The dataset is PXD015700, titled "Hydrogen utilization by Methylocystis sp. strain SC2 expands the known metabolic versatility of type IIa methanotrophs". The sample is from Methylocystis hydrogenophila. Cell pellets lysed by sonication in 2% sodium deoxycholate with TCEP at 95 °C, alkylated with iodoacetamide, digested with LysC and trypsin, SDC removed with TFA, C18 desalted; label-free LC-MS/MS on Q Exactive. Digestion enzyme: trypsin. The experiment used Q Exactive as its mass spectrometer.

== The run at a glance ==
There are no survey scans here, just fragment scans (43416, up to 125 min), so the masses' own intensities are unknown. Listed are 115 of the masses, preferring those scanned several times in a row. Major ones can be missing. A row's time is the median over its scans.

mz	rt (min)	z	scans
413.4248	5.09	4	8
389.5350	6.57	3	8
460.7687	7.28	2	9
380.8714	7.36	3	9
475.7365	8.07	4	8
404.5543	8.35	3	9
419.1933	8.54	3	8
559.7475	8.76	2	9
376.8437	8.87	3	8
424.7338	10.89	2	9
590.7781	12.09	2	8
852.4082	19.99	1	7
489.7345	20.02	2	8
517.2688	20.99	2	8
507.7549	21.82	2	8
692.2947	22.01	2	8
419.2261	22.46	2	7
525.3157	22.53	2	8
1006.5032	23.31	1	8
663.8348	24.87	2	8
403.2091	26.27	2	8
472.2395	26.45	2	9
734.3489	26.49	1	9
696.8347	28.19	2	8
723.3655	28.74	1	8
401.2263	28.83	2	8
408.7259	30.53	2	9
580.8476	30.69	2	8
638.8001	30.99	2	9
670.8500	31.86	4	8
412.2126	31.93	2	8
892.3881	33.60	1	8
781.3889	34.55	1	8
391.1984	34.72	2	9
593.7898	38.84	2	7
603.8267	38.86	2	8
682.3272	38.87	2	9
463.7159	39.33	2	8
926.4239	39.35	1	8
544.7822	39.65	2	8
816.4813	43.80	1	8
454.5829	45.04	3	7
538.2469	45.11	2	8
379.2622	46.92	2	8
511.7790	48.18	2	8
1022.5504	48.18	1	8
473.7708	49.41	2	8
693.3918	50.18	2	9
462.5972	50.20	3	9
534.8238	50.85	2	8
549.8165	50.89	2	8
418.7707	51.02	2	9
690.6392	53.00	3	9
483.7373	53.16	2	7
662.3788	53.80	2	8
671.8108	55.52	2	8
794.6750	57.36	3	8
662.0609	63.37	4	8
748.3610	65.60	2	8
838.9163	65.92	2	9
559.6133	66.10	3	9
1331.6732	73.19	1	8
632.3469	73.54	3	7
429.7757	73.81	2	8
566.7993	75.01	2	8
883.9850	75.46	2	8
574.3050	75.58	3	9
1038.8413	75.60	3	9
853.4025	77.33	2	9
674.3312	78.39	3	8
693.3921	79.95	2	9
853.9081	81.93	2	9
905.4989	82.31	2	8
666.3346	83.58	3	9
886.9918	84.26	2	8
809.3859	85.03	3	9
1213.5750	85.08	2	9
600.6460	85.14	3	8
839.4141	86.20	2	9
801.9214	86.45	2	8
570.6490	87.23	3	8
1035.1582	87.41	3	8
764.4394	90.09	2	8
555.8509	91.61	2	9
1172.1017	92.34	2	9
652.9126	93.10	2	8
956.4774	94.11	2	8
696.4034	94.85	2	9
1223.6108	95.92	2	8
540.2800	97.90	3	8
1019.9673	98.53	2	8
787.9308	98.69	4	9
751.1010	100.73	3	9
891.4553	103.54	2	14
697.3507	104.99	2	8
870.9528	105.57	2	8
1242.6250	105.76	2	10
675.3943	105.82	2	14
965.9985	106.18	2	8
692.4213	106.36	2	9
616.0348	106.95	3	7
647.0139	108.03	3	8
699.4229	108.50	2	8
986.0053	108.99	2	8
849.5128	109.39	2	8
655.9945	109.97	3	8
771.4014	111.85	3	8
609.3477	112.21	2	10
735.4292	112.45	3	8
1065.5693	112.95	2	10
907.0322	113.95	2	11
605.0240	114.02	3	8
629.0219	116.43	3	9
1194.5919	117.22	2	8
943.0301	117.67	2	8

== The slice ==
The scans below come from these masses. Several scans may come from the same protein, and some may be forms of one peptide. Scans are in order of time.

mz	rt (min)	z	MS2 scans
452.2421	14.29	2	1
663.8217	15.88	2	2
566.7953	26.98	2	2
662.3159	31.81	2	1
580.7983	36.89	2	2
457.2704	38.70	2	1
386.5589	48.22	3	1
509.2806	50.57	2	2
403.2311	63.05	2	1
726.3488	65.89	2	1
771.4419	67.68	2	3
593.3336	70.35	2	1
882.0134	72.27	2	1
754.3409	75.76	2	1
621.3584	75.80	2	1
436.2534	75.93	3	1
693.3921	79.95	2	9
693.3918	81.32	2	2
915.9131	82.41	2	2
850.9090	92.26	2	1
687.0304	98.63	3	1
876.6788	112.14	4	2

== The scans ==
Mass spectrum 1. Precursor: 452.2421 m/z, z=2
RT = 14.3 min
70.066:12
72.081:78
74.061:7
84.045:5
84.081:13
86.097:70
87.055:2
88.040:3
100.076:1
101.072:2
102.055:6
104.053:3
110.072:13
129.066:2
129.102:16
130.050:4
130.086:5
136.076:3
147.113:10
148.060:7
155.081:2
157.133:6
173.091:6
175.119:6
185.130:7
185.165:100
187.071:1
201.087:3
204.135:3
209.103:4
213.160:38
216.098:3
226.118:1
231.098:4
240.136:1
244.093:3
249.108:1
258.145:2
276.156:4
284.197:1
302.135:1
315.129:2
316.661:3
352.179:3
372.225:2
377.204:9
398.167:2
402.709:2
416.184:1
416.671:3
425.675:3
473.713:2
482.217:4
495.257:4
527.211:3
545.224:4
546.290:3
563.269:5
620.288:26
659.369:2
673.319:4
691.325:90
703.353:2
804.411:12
Match: VLAGGETEK
Confidence: high
Source protein: histidine kinase (EHO51_13835, A0A3G8M6T8, Methylocystis rosea)
What each peak is:
147.113	y1
276.156	y2
377.204	y3
563.269	y5
620.288	y6
691.325	y7
804.411	y8
402.709	y8(2+)
213.160	b2
284.197	b3
129.102	y1-H2O
130.086	y1-NH3
258.145	y2-H2O
302.135	y6-NH3(2+)
673.319	y7-H2O
185.165	a2
101.072	internal AG-CO
129.066	internal AG
157.133	internal LA-CO
185.130	internal LA
187.071	internal GE
231.098	internal ET
244.093	internal GGE
315.129	internal AGGE
72.081	Imm-V
74.061	Imm-T
84.045	Imm-E-H2O
84.081	Imm-K-NH3
86.097	Imm-L/I
102.055	Imm-E

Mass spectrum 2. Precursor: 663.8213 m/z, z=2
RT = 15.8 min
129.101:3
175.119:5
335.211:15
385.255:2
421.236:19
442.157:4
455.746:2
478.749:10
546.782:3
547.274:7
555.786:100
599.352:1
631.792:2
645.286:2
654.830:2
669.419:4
Match: no confident match

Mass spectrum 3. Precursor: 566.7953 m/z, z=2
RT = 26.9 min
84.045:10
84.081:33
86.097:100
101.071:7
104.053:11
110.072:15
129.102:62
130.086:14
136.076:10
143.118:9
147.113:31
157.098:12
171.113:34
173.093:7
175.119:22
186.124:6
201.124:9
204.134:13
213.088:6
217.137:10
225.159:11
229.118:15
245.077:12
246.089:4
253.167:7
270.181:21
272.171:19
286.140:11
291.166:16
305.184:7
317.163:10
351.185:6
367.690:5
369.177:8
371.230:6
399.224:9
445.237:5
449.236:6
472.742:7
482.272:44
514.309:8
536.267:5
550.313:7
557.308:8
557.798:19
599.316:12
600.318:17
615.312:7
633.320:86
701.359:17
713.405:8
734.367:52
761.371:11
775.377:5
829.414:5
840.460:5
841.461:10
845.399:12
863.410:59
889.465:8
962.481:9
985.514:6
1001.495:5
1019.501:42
Match: IGVETPSGSSAK
Confidence: high
Source protein: DUF58 domain-containing protein (F7D13_08090, A0ABX6EGV4, Methylocystis rosea)
What each peak is:
147.113	y1
305.184	y3
449.236	y5
536.267	y6
633.320	y7
317.163	y7(2+)
734.367	y8
367.690	y8(2+)
863.410	y9
962.481	y10
1019.501	y11
171.113	b2
270.181	b3
399.224	b4
129.102	y1-H2O
130.086	y1-NH3
201.124	y2-NH3
615.312	y7-H2O
845.399	y9-H2O
472.742	y10-H2O(2+)
1001.495	y11-H2O
143.118	a2
371.230	a4
157.098	internal GV
229.118	internal VE
286.140	internal GVE
84.045	Imm-E-H2O
84.081	Imm-K-NH3
86.097	Imm-L/I

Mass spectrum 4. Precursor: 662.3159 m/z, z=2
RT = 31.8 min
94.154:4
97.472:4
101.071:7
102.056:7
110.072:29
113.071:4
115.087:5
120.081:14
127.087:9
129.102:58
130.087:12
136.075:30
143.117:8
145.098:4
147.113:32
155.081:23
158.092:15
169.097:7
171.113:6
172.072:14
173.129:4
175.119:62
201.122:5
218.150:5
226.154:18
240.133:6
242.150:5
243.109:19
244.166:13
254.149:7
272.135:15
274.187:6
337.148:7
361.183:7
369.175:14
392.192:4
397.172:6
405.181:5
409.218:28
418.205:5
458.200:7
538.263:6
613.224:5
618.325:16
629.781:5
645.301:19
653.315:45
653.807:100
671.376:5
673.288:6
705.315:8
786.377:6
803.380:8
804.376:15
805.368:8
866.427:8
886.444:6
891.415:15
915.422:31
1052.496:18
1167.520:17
Match: RDGEGSAIEFSR
Confidence: high
Source protein: DUF1311 domain-containing protein (F7D13_14895, A0ABX6EMU4, Methylocystis rosea)
What each peak is:
175.119	y1
409.218	y3
538.263	y4
866.427	y8
1052.496	y10
1167.520	y11
272.135	b2
458.200	b4
673.288	b7
337.148	b7(2+)
786.377	b8
915.422	b9
158.092	y1-NH3
392.192	y3-NH3
653.315	precursor-H2O(2+)
653.807	precursor-NH3(2+)
102.056	Imm-E
120.081	Imm-F

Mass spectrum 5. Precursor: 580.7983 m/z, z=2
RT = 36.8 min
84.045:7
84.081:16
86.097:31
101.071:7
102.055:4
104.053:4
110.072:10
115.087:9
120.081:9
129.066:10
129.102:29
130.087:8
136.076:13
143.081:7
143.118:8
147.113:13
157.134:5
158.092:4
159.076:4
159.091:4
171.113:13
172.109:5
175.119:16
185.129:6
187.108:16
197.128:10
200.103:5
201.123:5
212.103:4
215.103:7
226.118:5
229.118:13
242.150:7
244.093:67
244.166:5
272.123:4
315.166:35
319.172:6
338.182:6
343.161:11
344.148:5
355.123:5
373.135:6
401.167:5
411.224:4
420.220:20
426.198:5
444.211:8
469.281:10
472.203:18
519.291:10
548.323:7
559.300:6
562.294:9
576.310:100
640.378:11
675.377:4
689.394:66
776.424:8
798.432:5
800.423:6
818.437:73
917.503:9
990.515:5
Match: AGDVEIGVTGSR
Confidence: high
Source protein: Folate-binding protein YgfZ (F7D13_10960, A0ABX6EM36, Methylocystis rosea)
What each peak is:
175.119	y1
319.172	y3
420.220	y4
519.291	y5
576.310	y6
689.394	y7
818.437	y8
917.503	y9
129.066	b2
244.093	b3
343.161	b4
472.203	b5
158.092	y1-NH3
800.423	y8-H2O
101.071	a2
315.166	a4
444.211	a5
143.118	internal IG-CO
159.076	internal TG
171.113	internal IG
187.108	internal DV-CO
201.123	internal VT
215.103	internal DV
229.118	internal VE
272.123	internal GDV
344.148	internal DVE
401.167	internal GDVE
84.045	Imm-E-H2O
86.097	Imm-L/I
102.055	Imm-E

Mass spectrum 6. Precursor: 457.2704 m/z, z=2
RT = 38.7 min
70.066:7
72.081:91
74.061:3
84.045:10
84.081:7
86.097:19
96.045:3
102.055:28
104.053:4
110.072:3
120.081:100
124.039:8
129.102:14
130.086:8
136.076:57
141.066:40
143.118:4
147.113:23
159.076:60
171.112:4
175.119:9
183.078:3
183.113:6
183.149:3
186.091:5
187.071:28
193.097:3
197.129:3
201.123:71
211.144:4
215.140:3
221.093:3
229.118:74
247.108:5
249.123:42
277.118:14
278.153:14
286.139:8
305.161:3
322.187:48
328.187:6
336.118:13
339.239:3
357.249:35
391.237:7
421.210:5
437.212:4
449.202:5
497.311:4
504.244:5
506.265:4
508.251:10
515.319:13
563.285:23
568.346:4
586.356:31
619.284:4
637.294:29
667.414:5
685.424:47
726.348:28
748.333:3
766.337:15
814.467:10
Match: VEVAGTPLK
Confidence: high
Source protein: DUF1311 domain-containing protein (F7D13_14895, A0ABX6EMU4, Methylocystis rosea)
What each peak is:
147.113	y1
357.249	y3
515.319	y5
586.356	y6
685.424	y7
814.467	y8
229.118	b2
328.187	b3
129.102	y1-H2O
130.086	y1-NH3
339.239	y3-H2O
497.311	y5-H2O
568.346	y6-H2O
667.414	y7-H2O
201.123	a2
70.066	Imm-P
72.081	Imm-V
74.061	Imm-T
84.045	Imm-E-H2O
84.081	Imm-K-NH3
86.097	Imm-L/I
102.055	Imm-E
Probably co-isolated: GEYGDLMK (2+), giving b2 187.071, y2 278.153, y3 391.237, y4 506.265, y5 563.285, y6 726.348

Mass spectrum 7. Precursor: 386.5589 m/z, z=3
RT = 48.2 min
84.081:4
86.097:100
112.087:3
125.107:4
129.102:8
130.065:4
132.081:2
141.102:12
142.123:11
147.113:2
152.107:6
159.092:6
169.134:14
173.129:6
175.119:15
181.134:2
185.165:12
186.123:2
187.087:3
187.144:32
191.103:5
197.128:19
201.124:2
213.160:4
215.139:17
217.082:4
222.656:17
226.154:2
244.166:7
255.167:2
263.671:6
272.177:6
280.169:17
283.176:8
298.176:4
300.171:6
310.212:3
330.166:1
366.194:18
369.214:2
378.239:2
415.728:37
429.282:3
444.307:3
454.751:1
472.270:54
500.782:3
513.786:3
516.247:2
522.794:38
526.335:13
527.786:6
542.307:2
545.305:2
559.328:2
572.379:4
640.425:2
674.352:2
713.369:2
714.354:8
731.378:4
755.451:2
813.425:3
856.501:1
Match: LTLVGDDLRR
Confidence: high
Source protein: DUF1311 domain-containing protein (F7D13_14895, A0ABX6EMU4, Methylocystis rosea)
What each peak is:
175.119	y1
444.307	y3
222.656	y3(2+)
559.328	y4
280.169	y4(2+)
674.352	y5
731.378	y6
366.194	y6(2+)
415.728	y7(2+)
472.270	y8(2+)
522.794	y9(2+)
215.139	b2
542.307	y4-NH3
713.369	y6-H2O
813.425	y7-NH3
513.786	y9-H2O(2+)
197.128	b2-H2O
310.212	b3-H2O
187.144	a2
185.165	internal LV-CO
213.160	internal LV
86.097	Imm-L/I
112.087	Imm-R-NH3

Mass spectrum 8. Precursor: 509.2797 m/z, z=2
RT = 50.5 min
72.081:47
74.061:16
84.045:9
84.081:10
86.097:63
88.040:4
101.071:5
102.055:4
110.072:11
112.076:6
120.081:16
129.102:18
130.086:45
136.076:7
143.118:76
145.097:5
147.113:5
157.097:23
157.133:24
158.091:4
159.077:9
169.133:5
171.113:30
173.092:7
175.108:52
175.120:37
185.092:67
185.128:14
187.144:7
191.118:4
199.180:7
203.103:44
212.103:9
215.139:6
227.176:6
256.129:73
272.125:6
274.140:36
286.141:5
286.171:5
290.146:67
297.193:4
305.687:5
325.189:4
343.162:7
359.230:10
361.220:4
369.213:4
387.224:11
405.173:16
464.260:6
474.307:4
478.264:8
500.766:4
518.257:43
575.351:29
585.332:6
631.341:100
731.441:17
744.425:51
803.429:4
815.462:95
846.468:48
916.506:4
Match: TTAILLDDR
Confidence: high
Source protein: Folate-binding protein YgfZ (F7D13_10960, A0ABX6EM36, Methylocystis rosea)
What each peak is:
175.120	y1
290.146	y2
405.173	y3
518.257	y4
631.341	y5
744.425	y6
815.462	y7
916.506	y8
203.103	b2
274.140	b3
387.224	b4
158.091	y1-NH3
185.092	b2-H2O
256.129	b3-H2O
369.213	b4-H2O
74.061	a1
175.108	a2
359.230	a4
500.766	precursor-NH3(2+)
145.097	internal TA-CO
157.133	internal AI-CO
173.092	internal TA
185.128	internal AI
199.180	internal IL-CO
227.176	internal IL
86.097	Imm-L/I
88.040	Imm-D
Probably co-isolated: AVDGVTLSVR (2+), giving b2 171.113, b3 286.141, b4 343.162, y3 361.220, y4 474.307, y5 575.351, y7 731.441, y8 846.468

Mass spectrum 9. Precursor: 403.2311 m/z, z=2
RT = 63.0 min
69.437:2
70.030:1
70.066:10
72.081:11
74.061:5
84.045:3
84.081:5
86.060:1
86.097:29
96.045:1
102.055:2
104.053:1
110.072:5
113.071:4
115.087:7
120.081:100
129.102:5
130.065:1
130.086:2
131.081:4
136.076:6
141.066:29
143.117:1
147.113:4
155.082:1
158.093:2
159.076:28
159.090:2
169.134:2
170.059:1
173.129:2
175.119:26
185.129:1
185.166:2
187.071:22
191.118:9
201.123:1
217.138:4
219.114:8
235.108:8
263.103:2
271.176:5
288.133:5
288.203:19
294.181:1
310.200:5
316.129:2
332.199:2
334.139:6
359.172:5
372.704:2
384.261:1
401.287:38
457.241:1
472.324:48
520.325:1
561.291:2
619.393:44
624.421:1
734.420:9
Match: ADFALLR
Confidence: high
Source protein: 3-oxoacid CoA-transferase subunit A (F7D13_11540, A0ABX6EL39, Methylocystis rosea)
What each peak is:
175.119	y1
288.203	y2
401.287	y3
472.324	y4
619.393	y5
310.200	y5(2+)
734.420	y6
187.071	b2
334.139	b3
158.093	y1-NH3
271.176	y2-NH3
384.261	y3-NH3
316.129	b3-H2O
159.076	a2
185.129	internal AL
191.118	internal FA-CO
219.114	internal FA
235.108	internal DF-CO
263.103	internal DF
332.199	internal FAL
86.097	Imm-L/I
120.081	Imm-F

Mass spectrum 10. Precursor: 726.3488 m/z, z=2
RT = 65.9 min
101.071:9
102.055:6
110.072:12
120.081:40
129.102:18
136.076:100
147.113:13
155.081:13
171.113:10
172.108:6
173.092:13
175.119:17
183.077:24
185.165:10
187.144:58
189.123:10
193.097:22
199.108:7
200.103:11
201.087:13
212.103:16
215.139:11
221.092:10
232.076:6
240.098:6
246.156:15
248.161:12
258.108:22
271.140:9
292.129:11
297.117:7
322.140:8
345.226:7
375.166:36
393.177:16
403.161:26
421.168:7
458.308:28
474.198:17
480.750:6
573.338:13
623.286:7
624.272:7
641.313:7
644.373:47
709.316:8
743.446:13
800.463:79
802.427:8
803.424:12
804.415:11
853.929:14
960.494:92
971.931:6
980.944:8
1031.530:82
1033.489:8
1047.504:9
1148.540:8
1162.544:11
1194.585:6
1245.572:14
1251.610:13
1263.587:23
Match: EAGYAC(+57.02)GVGELVAR
Confidence: high
Source protein: Orotidine 5'-phosphate decarboxylase (pyrF, A0A3G8M319, Methylocystis rosea)
What each peak is:
175.119	y1
246.156	y2
345.226	y3
458.308	y4
644.373	y6
743.446	y7
800.463	y8
960.494	y9
480.750	y9(2+)
1031.530	y10
1194.585	y11
1251.610	y12
201.087	b2
258.108	b3
421.168	b4
183.077	b2-H2O
240.098	b3-H2O
403.161	b4-H2O
474.198	b5-H2O
102.055	a1
173.092	a2
393.177	a4
171.113	internal VA
193.097	internal GY-CO
221.092	internal GY
232.076	internal AC(+57.02)
292.129	internal AGY
136.076	Imm-Y

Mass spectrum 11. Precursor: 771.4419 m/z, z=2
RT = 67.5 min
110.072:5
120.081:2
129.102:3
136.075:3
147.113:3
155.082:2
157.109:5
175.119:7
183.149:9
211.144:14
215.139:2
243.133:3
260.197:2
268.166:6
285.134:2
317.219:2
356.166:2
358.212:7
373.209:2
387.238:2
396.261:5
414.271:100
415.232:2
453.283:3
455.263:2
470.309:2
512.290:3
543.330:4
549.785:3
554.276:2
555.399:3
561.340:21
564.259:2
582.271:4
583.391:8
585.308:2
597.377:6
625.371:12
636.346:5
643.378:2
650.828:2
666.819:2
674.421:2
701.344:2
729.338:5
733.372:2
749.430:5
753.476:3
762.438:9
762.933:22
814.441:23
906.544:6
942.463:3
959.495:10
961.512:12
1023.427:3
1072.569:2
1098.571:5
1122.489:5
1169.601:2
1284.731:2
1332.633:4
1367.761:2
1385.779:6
Match: RTLVIPPELGYGAR
Confidence: fairly high
Source protein: Peptidyl-prolyl cis-trans isomerase (F7D13_08795, A0ABX6EHS9, Methylocystis rosea)
What each peak is:
175.119	y1
636.346	y6
959.495	y9
1072.569	y10
1284.731	y12
1385.779	y13
470.309	b4
583.391	b5
906.544	b8
1367.761	b13
157.109	y1-H2O
942.463	y9-NH3
453.283	b4-NH3
555.399	a5
762.438	precursor-H2O(2+)
762.933	precursor-NH3(2+)
136.075	Imm-Y

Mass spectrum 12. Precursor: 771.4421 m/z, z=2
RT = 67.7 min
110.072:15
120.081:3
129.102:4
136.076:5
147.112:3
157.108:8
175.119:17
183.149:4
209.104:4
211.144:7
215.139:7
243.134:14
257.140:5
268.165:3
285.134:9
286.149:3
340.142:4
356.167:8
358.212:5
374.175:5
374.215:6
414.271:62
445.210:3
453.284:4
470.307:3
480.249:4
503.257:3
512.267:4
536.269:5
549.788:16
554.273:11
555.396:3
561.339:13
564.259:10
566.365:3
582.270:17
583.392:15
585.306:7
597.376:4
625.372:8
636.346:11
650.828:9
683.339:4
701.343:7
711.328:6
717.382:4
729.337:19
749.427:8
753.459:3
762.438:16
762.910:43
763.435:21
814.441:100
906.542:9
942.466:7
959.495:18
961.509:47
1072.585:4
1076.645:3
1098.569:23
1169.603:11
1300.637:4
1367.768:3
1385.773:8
The same precursor as scan 11 and at about the same time. Shared peaks include scan 11's b5, b8, b13, y1, y6, y9, y10 and y13.
Match: RTLVIPPELGYGAR
Confidence: fairly high
Source protein: Peptidyl-prolyl cis-trans isomerase (F7D13_08795, A0ABX6EHS9, Methylocystis rosea)
What each peak is:
175.119	y1
636.346	y6
959.495	y9
480.249	y9(2+)
1072.585	y10
1385.773	y13
470.307	b4
583.392	b5
906.542	b8
1076.645	b10
1367.768	b13
157.108	y1-H2O
286.149	y3-NH3
942.466	y9-NH3
453.284	b4-NH3
566.365	b5-NH3
555.396	a5
762.438	precursor-H2O(2+)
136.076	Imm-Y

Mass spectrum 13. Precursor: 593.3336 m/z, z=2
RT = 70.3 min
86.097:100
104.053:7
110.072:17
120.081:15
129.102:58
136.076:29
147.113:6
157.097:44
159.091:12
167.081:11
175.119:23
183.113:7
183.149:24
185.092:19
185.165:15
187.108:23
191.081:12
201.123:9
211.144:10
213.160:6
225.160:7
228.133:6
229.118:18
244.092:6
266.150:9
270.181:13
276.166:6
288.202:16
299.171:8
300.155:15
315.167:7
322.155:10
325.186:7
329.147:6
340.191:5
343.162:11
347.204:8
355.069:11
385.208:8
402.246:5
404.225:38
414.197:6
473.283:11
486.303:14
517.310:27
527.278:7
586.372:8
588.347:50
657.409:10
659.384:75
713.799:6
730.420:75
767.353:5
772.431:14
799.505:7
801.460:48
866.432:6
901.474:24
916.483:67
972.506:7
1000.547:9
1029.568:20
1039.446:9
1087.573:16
Match: GVLDAAAALGATR
Confidence: high
Source protein: DUF58 domain-containing protein (F7D13_08090, A0ABX6EGV4, Methylocystis rosea)
What each peak is:
175.119	y1
276.166	y2
347.204	y3
404.225	y4
517.310	y5
588.347	y6
659.384	y7
730.420	y8
801.460	y9
916.483	y10
1029.568	y11
157.097	b2
270.181	b3
385.208	b4
527.278	b6
129.102	a2
185.165	internal VL-CO
201.123	internal LD-CO
213.160	internal VL
229.118	internal LD
300.155	internal LDA
329.147	internal DAAA
86.097	Imm-L/I

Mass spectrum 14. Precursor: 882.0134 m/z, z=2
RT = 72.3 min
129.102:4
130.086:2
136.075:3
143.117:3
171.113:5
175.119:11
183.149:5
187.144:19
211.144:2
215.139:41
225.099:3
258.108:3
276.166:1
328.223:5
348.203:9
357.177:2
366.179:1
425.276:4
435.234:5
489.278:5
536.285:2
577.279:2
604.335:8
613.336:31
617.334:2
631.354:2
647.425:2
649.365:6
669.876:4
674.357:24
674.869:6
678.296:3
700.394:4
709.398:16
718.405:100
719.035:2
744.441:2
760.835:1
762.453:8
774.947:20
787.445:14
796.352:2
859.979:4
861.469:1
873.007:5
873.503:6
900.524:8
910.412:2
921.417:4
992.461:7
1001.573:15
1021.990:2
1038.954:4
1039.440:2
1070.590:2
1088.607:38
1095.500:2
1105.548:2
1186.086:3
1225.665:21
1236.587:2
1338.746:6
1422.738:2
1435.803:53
Match: TLIPLHSTLIGQGGVTR
Confidence: high
Source protein: DUF3124 domain-containing protein (EHO51_05660, A0A3G8M2V0, Methylocystis rosea)
What each peak is:
175.119	y1
276.166	y2
489.278	y5
617.334	y6
674.357	y7
787.445	y8
900.524	y9
1001.573	y10
1088.607	y11
1225.665	y12
613.336	y12(2+)
1338.746	y13
669.876	y13(2+)
1435.803	y14
718.405	y14(2+)
774.947	y15(2+)
215.139	b2
328.223	b3
425.276	b4
762.453	b7
1070.590	y11-H2O
604.335	y12-H2O(2+)
709.398	y14-H2O(2+)
187.144	a2
873.007	precursor-H2O(2+)
873.503	precursor-NH3(2+)
143.117	internal IG-CO
171.113	internal IG
183.149	internal IP-CO
211.144	internal IP
225.099	internal HS
348.203	internal PLH
435.234	internal PLHS
536.285	internal PLHST
649.365	internal PLHSTL

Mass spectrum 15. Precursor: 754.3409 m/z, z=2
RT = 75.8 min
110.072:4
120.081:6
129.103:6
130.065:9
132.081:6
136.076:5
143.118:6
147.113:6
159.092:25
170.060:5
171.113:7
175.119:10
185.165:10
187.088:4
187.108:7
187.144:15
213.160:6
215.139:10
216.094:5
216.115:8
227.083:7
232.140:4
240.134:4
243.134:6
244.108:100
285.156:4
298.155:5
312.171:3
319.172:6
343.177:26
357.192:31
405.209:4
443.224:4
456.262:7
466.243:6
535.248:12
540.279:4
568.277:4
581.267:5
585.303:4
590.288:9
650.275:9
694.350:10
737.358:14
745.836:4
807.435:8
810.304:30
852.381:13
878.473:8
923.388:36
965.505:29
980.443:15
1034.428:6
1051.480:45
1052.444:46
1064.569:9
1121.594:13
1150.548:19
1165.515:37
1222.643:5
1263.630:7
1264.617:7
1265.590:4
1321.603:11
Match: WGVLELC(+57.02)DSESGR
Confidence: fairly high
Source protein: DUF58 domain-containing protein (F7D13_08090, A0ABX6EGV4, Methylocystis rosea)
What each peak is:
175.119	y1
232.140	y2
319.172	y3
535.248	y5
650.275	y6
810.304	y7
923.388	y8
1165.515	y10
1321.603	y12
244.108	b2
343.177	b3
456.262	b4
585.303	b5
1034.428	y9-H2O
216.115	a2
745.836	precursor-NH3(2+)
185.165	internal VL-CO
213.160	internal VL
215.139	internal LE-CO
243.134	internal LE
159.092	Imm-W
Probably co-isolated: VANTGVSAIIDAYGR (2+), giving b2 171.113, b3 285.156, b5 443.224, y4 466.243, y5 581.267, y6 694.350, y7 807.435, y8 878.473, y9 965.505, y10 1064.569, y11 1121.594, y12 1222.643

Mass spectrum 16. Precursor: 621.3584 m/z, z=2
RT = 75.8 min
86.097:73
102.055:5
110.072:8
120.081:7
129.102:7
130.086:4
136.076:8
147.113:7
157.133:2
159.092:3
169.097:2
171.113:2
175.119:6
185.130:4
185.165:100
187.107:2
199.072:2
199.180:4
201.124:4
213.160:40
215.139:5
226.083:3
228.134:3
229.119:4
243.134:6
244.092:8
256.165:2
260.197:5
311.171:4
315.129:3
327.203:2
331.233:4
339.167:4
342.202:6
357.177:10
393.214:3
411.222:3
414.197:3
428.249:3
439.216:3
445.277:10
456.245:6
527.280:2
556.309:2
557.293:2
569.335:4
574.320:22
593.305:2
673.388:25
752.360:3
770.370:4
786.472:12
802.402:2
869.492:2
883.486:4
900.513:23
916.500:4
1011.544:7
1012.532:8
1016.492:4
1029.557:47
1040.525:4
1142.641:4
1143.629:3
Match: VIENLVENALK
Confidence: medium
Alternative assignments: VIENLVENAIK - very low
These differ only by I and L, which have the same mass.
Source protein: histidine kinase (EHO51_13835, A0A3G8M6T8, Methylocystis rosea)
What each peak is (best match):
147.113	y1
260.197	y2
331.233	y3
445.277	y4
574.320	y5
673.388	y6
786.472	y7
900.513	y8
1029.557	y9
1142.641	y10
213.160	b2
342.202	b3
456.245	b4
569.335	b5
129.102	y1-H2O
130.086	y1-NH3
428.249	y4-NH3
556.309	y5-H2O
557.293	y5-NH3
883.486	y8-NH3
1011.544	y9-H2O
1012.532	y9-NH3
439.216	b4-NH3
185.165	a2
157.133	internal AL-CO
185.130	internal AL
201.124	internal VE-CO
215.139	internal IE-CO
226.083	internal EN-H2O
228.134	internal NL
229.119	internal VE
243.134	internal IE
244.092	internal EN
315.129	internal ENA
327.203	internal NLV
339.167	internal IEN-H2O
357.177	internal IEN
414.197	internal VENA
86.097	Imm-L/I
102.055	Imm-E

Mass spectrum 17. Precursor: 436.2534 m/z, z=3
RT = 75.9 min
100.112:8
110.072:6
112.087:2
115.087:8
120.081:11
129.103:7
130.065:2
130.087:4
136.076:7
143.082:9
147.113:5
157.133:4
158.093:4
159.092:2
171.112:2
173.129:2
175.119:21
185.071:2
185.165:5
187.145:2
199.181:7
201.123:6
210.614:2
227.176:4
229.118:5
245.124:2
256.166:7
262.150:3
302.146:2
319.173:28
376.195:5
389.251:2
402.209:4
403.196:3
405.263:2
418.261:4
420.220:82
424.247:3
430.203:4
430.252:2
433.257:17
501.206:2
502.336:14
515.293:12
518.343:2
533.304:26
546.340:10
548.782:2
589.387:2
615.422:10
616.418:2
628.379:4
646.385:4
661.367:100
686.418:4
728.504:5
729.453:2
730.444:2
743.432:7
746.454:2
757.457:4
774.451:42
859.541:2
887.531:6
Match: no confident match
A peptide near this m/z would explain some peaks: AALLLTLR (2+), giving b2 143.082, y1 175.119, b3 256.166, y3 389.251, y4 502.336, y5 615.422, y6 728.504

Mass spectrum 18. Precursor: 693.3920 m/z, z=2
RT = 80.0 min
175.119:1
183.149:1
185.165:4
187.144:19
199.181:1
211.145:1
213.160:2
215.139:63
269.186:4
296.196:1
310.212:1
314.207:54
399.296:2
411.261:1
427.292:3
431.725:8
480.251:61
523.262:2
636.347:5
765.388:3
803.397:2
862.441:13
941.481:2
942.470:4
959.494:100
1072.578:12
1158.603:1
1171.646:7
Against scan 11, this peptide measures about 156.10 Da lighter. The peaks in common include scan 11's y1, y6, y9 and y10. Moved by the same mass: scan 11's b4 to 314.207 (b3 here), b5 to 427.292 (b4 here).
Match: TLVIPPELGYGAR
Confidence: high
Source protein: Peptidyl-prolyl cis-trans isomerase (F7D13_08795, A0ABX6EHS9, Methylocystis rosea)
What each peak is:
175.119	y1
523.262	y5
636.347	y6
765.388	y7
862.441	y8
431.725	y8(2+)
959.494	y9
480.251	y9(2+)
1072.578	y10
1171.646	y11
215.139	b2
314.207	b3
427.292	b4
941.481	y9-H2O
942.470	y9-NH3
296.196	b3-H2O
187.144	a2
399.296	a4
183.149	internal IP-CO
185.165	internal LV-CO
211.145	internal IP
213.160	internal LV
310.212	internal VIP

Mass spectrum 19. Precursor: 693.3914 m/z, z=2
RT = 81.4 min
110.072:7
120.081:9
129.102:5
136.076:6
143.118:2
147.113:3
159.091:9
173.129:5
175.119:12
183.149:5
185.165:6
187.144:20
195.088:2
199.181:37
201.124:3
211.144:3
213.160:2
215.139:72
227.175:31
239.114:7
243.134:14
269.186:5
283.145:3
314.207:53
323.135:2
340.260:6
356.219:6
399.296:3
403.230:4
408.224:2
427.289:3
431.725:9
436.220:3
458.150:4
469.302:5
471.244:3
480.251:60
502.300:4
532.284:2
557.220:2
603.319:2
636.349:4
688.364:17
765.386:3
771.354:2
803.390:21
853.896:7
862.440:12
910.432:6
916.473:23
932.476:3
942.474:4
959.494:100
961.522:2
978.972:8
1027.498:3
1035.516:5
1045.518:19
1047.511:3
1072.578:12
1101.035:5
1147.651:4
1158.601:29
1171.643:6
The same precursor as scan 18. Recurring here: that scan's y6, y7, y8, y8(2+), y9, y9(2+), y10 and y11.
Match: TLVIPPELGYGAR
Confidence: high
Source protein: Peptidyl-prolyl cis-trans isomerase (F7D13_08795, A0ABX6EHS9, Methylocystis rosea)
What each peak is:
175.119	y1
636.349	y6
765.386	y7
862.440	y8
431.725	y8(2+)
959.494	y9
480.251	y9(2+)
1072.578	y10
1171.643	y11
215.139	b2
314.207	b3
427.289	b4
942.474	y9-NH3
471.244	y9-H2O(2+)
187.144	a2
399.296	a4
183.149	internal IP-CO
185.165	internal LV-CO
211.144	internal IP
213.160	internal LV
243.134	internal EL
136.076	Imm-Y

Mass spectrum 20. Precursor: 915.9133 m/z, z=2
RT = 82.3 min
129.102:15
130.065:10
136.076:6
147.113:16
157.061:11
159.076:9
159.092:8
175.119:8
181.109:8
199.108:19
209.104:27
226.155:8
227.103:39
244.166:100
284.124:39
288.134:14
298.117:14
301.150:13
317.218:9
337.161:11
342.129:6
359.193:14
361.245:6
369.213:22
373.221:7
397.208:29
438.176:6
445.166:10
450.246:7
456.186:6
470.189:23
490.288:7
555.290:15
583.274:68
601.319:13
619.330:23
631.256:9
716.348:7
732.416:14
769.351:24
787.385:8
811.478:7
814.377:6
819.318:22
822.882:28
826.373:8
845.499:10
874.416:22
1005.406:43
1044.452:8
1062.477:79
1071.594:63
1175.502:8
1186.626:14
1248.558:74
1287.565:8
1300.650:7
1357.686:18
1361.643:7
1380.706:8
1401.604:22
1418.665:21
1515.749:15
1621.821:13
Match: ADPEGLWGMSADEIDPK
Confidence: high
Source protein: DUF1311 domain-containing protein (F7D13_14895, A0ABX6EMU4, Methylocystis rosea)
What each peak is:
147.113	y1
244.166	y2
359.193	y3
601.319	y5
716.348	y6
787.385	y7
874.416	y8
1062.477	y10
1248.558	y11
1361.643	y12
1418.665	y13
822.882	y15(2+)
284.124	b3
470.189	b5
583.274	b6
769.351	b7
826.373	b8
1044.452	b10
129.102	y1-H2O
226.155	y2-H2O
814.377	y15-NH3(2+)
159.076	a2
199.108	internal PE-CO
227.103	internal PE
342.129	internal DPE
397.208	internal PEGL
159.092	Imm-W
Probably co-isolated: EWGTGNDPELIEETLK (2+), giving y3 361.245, y4 490.288, y5 619.330, y6 732.416, y7 845.499, y9 1071.594, y10 1186.626, y12 1357.686, y14 1515.749

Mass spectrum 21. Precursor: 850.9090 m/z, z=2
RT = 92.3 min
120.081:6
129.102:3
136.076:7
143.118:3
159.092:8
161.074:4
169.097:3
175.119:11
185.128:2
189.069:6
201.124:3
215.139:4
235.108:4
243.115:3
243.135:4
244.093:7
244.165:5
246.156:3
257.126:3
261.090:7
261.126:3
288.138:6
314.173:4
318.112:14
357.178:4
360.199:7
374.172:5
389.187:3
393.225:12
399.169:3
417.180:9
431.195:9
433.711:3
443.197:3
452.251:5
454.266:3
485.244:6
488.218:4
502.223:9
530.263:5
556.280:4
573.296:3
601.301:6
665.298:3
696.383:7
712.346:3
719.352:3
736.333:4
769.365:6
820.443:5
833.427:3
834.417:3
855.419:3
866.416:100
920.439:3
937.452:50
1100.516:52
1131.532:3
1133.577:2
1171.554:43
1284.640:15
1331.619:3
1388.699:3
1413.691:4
Match: no peptide assigned

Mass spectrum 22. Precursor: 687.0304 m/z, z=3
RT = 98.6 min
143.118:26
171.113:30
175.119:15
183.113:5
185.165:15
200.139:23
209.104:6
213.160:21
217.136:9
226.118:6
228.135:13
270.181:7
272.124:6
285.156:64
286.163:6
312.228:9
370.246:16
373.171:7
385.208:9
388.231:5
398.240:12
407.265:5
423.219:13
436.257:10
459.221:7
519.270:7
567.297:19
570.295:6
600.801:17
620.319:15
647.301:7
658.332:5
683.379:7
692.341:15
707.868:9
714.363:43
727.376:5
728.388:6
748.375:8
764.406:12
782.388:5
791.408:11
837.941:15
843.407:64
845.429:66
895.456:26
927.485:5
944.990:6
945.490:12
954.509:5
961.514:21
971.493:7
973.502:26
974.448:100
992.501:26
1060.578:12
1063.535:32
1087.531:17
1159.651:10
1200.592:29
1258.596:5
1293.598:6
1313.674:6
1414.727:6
Match: LGVDFLTIHAFPQTMAAAR
Confidence: high
Source protein: Orotidine 5'-phosphate decarboxylase (pyrF, A0A3G8M319, Methylocystis rosea)
What each peak is:
175.119	y1
388.231	y4
519.270	y5
620.319	y6
748.375	y7
845.429	y8
423.219	y8(2+)
992.501	y9
1063.535	y10
1200.592	y11
600.801	y11(2+)
1313.674	y12
1414.727	y13
707.868	y13(2+)
764.406	y14(2+)
837.941	y15(2+)
895.456	y16(2+)
944.990	y17(2+)
973.502	y18(2+)
171.113	b2
270.181	b3
385.208	b4
143.118	a2
272.124	internal GVD
945.490	y17(2+)+i

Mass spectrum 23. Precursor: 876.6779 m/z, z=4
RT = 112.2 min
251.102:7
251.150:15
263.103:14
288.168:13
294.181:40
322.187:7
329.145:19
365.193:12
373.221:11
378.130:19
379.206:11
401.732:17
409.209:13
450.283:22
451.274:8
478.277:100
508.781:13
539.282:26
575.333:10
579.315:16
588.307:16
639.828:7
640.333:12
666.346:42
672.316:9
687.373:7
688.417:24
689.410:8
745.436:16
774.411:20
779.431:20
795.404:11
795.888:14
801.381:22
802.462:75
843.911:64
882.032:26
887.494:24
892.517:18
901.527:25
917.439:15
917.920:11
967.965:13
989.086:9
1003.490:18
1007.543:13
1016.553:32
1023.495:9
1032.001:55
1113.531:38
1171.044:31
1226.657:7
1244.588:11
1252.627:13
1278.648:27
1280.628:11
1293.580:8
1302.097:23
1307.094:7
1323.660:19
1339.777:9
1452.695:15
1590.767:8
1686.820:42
Match: IHAGVPLGGVDFDYGATFPHEANM(+15.99)DLLAGIDFK
Confidence: high
Source protein: Folate-binding protein YgfZ (F7D13_10960, A0ABX6EM36, Methylocystis rosea)
What each peak is:
294.181	y2
409.209	y3
579.315	y5
1252.627	y11
1323.660	y12
1452.695	y13
1686.820	y15
843.911	y15(2+)
917.439	y16(2+)
967.965	y17(2+)
1003.490	y18(2+)
1032.001	y19(2+)
1113.531	y20(2+)
1171.044	y21(2+)
1244.588	y22(2+)
1302.097	y23(2+)
251.150	b2
322.187	b3
379.206	b4
478.277	b5
575.333	b6
288.168	b6(2+)
688.417	b7
745.436	b8
373.221	b8(2+)
802.462	b9
401.732	b9(2+)
901.527	b10
1016.553	b11
508.781	b11(2+)
1278.648	b13
639.828	b13(2+)
1023.495	y19-NH3(2+)
1293.580	y23-NH3(2+)
450.283	a5
263.103	internal DF
329.145	internal GGVD
365.193	internal HAGV
378.130	internal DFD
539.282	internal PLGGVD
640.333	b13(2+)+i

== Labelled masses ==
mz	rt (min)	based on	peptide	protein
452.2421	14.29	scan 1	VLAGGETEK	histidine kinase (A0A3G8M6T8)
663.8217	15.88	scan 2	unlabelled	-
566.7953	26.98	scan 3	IGVETPSGSSAK	DUF58 domain-containing protein (A0ABX6EGV4)
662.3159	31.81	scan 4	RDGEGSAIEFSR	DUF1311 domain-containing protein (A0ABX6EMU4)
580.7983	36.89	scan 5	AGDVEIGVTGSR	Folate-binding protein YgfZ (A0ABX6EM36)
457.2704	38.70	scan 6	VEVAGTPLK	DUF1311 domain-containing protein (A0ABX6EMU4)
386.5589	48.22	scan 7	LTLVGDDLRR	DUF1311 domain-containing protein (A0ABX6EMU4)
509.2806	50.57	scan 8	TTAILLDDR	Folate-binding protein YgfZ (A0ABX6EM36)
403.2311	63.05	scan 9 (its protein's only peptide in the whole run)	ADFALLR	3-oxoacid CoA-transferase subunit A (A0ABX6EL39) (rests on one peptide)
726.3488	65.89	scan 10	EAGYAC(+57.02)GVGELVAR	pyrF
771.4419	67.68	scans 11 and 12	RTLVIPPELGYGAR	Peptidyl-prolyl cis-trans isomerase (A0ABX6EHS9)
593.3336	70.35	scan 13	GVLDAAAALGATR	DUF58 domain-containing protein (A0ABX6EGV4)
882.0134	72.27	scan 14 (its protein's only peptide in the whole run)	TLIPLHSTLIGQGGVTR	DUF3124 domain-containing protein (A0A3G8M2V0) (rests on one peptide)
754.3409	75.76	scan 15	WGVLELC(+57.02)DSESGR	DUF58 domain-containing protein (A0ABX6EGV4)
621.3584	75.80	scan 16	VIENLVENALK (I or L uncertain)	histidine kinase (A0A3G8M6T8)
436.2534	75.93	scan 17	unlabelled	-
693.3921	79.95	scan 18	TLVIPPELGYGAR	Peptidyl-prolyl cis-trans isomerase (A0ABX6EHS9)
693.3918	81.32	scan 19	TLVIPPELGYGAR	Peptidyl-prolyl cis-trans isomerase (A0ABX6EHS9)
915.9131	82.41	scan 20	ADPEGLWGMSADEIDPK	DUF1311 domain-containing protein (A0ABX6EMU4)
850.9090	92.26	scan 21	unlabelled	-
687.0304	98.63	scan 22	LGVDFLTIHAFPQTMAAAR	pyrF
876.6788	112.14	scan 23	IHAGVPLGGVDFDYGATFPHEANM(+15.99)DLLAGIDFK	Folate-binding protein YgfZ (A0ABX6EM36)

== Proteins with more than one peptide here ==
- Scans 1 and 16: 2 peptides of histidine kinase (EHO51_13835, A0A3G8M6T8, Methylocystis rosea). These scans cover residues 82-90 and 255-265 of its 365 residues.
- Scans 3, 13 and 15: 3 peptides of DUF58 domain-containing protein (F7D13_08090, A0ABX6EGV4, Methylocystis rosea). These scans cover residues 146-170 and 214-226 of its 281 residues.
- Scans 4, 6, 7 and 20: 4 peptides of DUF1311 domain-containing protein (F7D13_14895, A0ABX6EMU4, Methylocystis rosea). These scans cover residues 86-97, 107-116, 123-131 and 180-196 of its 301 residues.
- Scans 5, 8 and 23: 3 peptides of Folate-binding protein YgfZ (F7D13_10960, A0ABX6EM36, Methylocystis rosea). These scans cover residues 2-10, 152-184 and 225-236 of its 275 residues.
- Scans 10 and 22: 2 peptides of Orotidine 5'-phosphate decarboxylase (pyrF, A0A3G8M319, Methylocystis rosea). These scans cover residues 82-100 and 126-139 of its 230 residues.
- Scans 11, 12, 18 and 19: 2 peptides of Peptidyl-prolyl cis-trans isomerase (F7D13_08795, A0ABX6EHS9, Methylocystis rosea). These scans cover residues 110-123 of its 145 residues.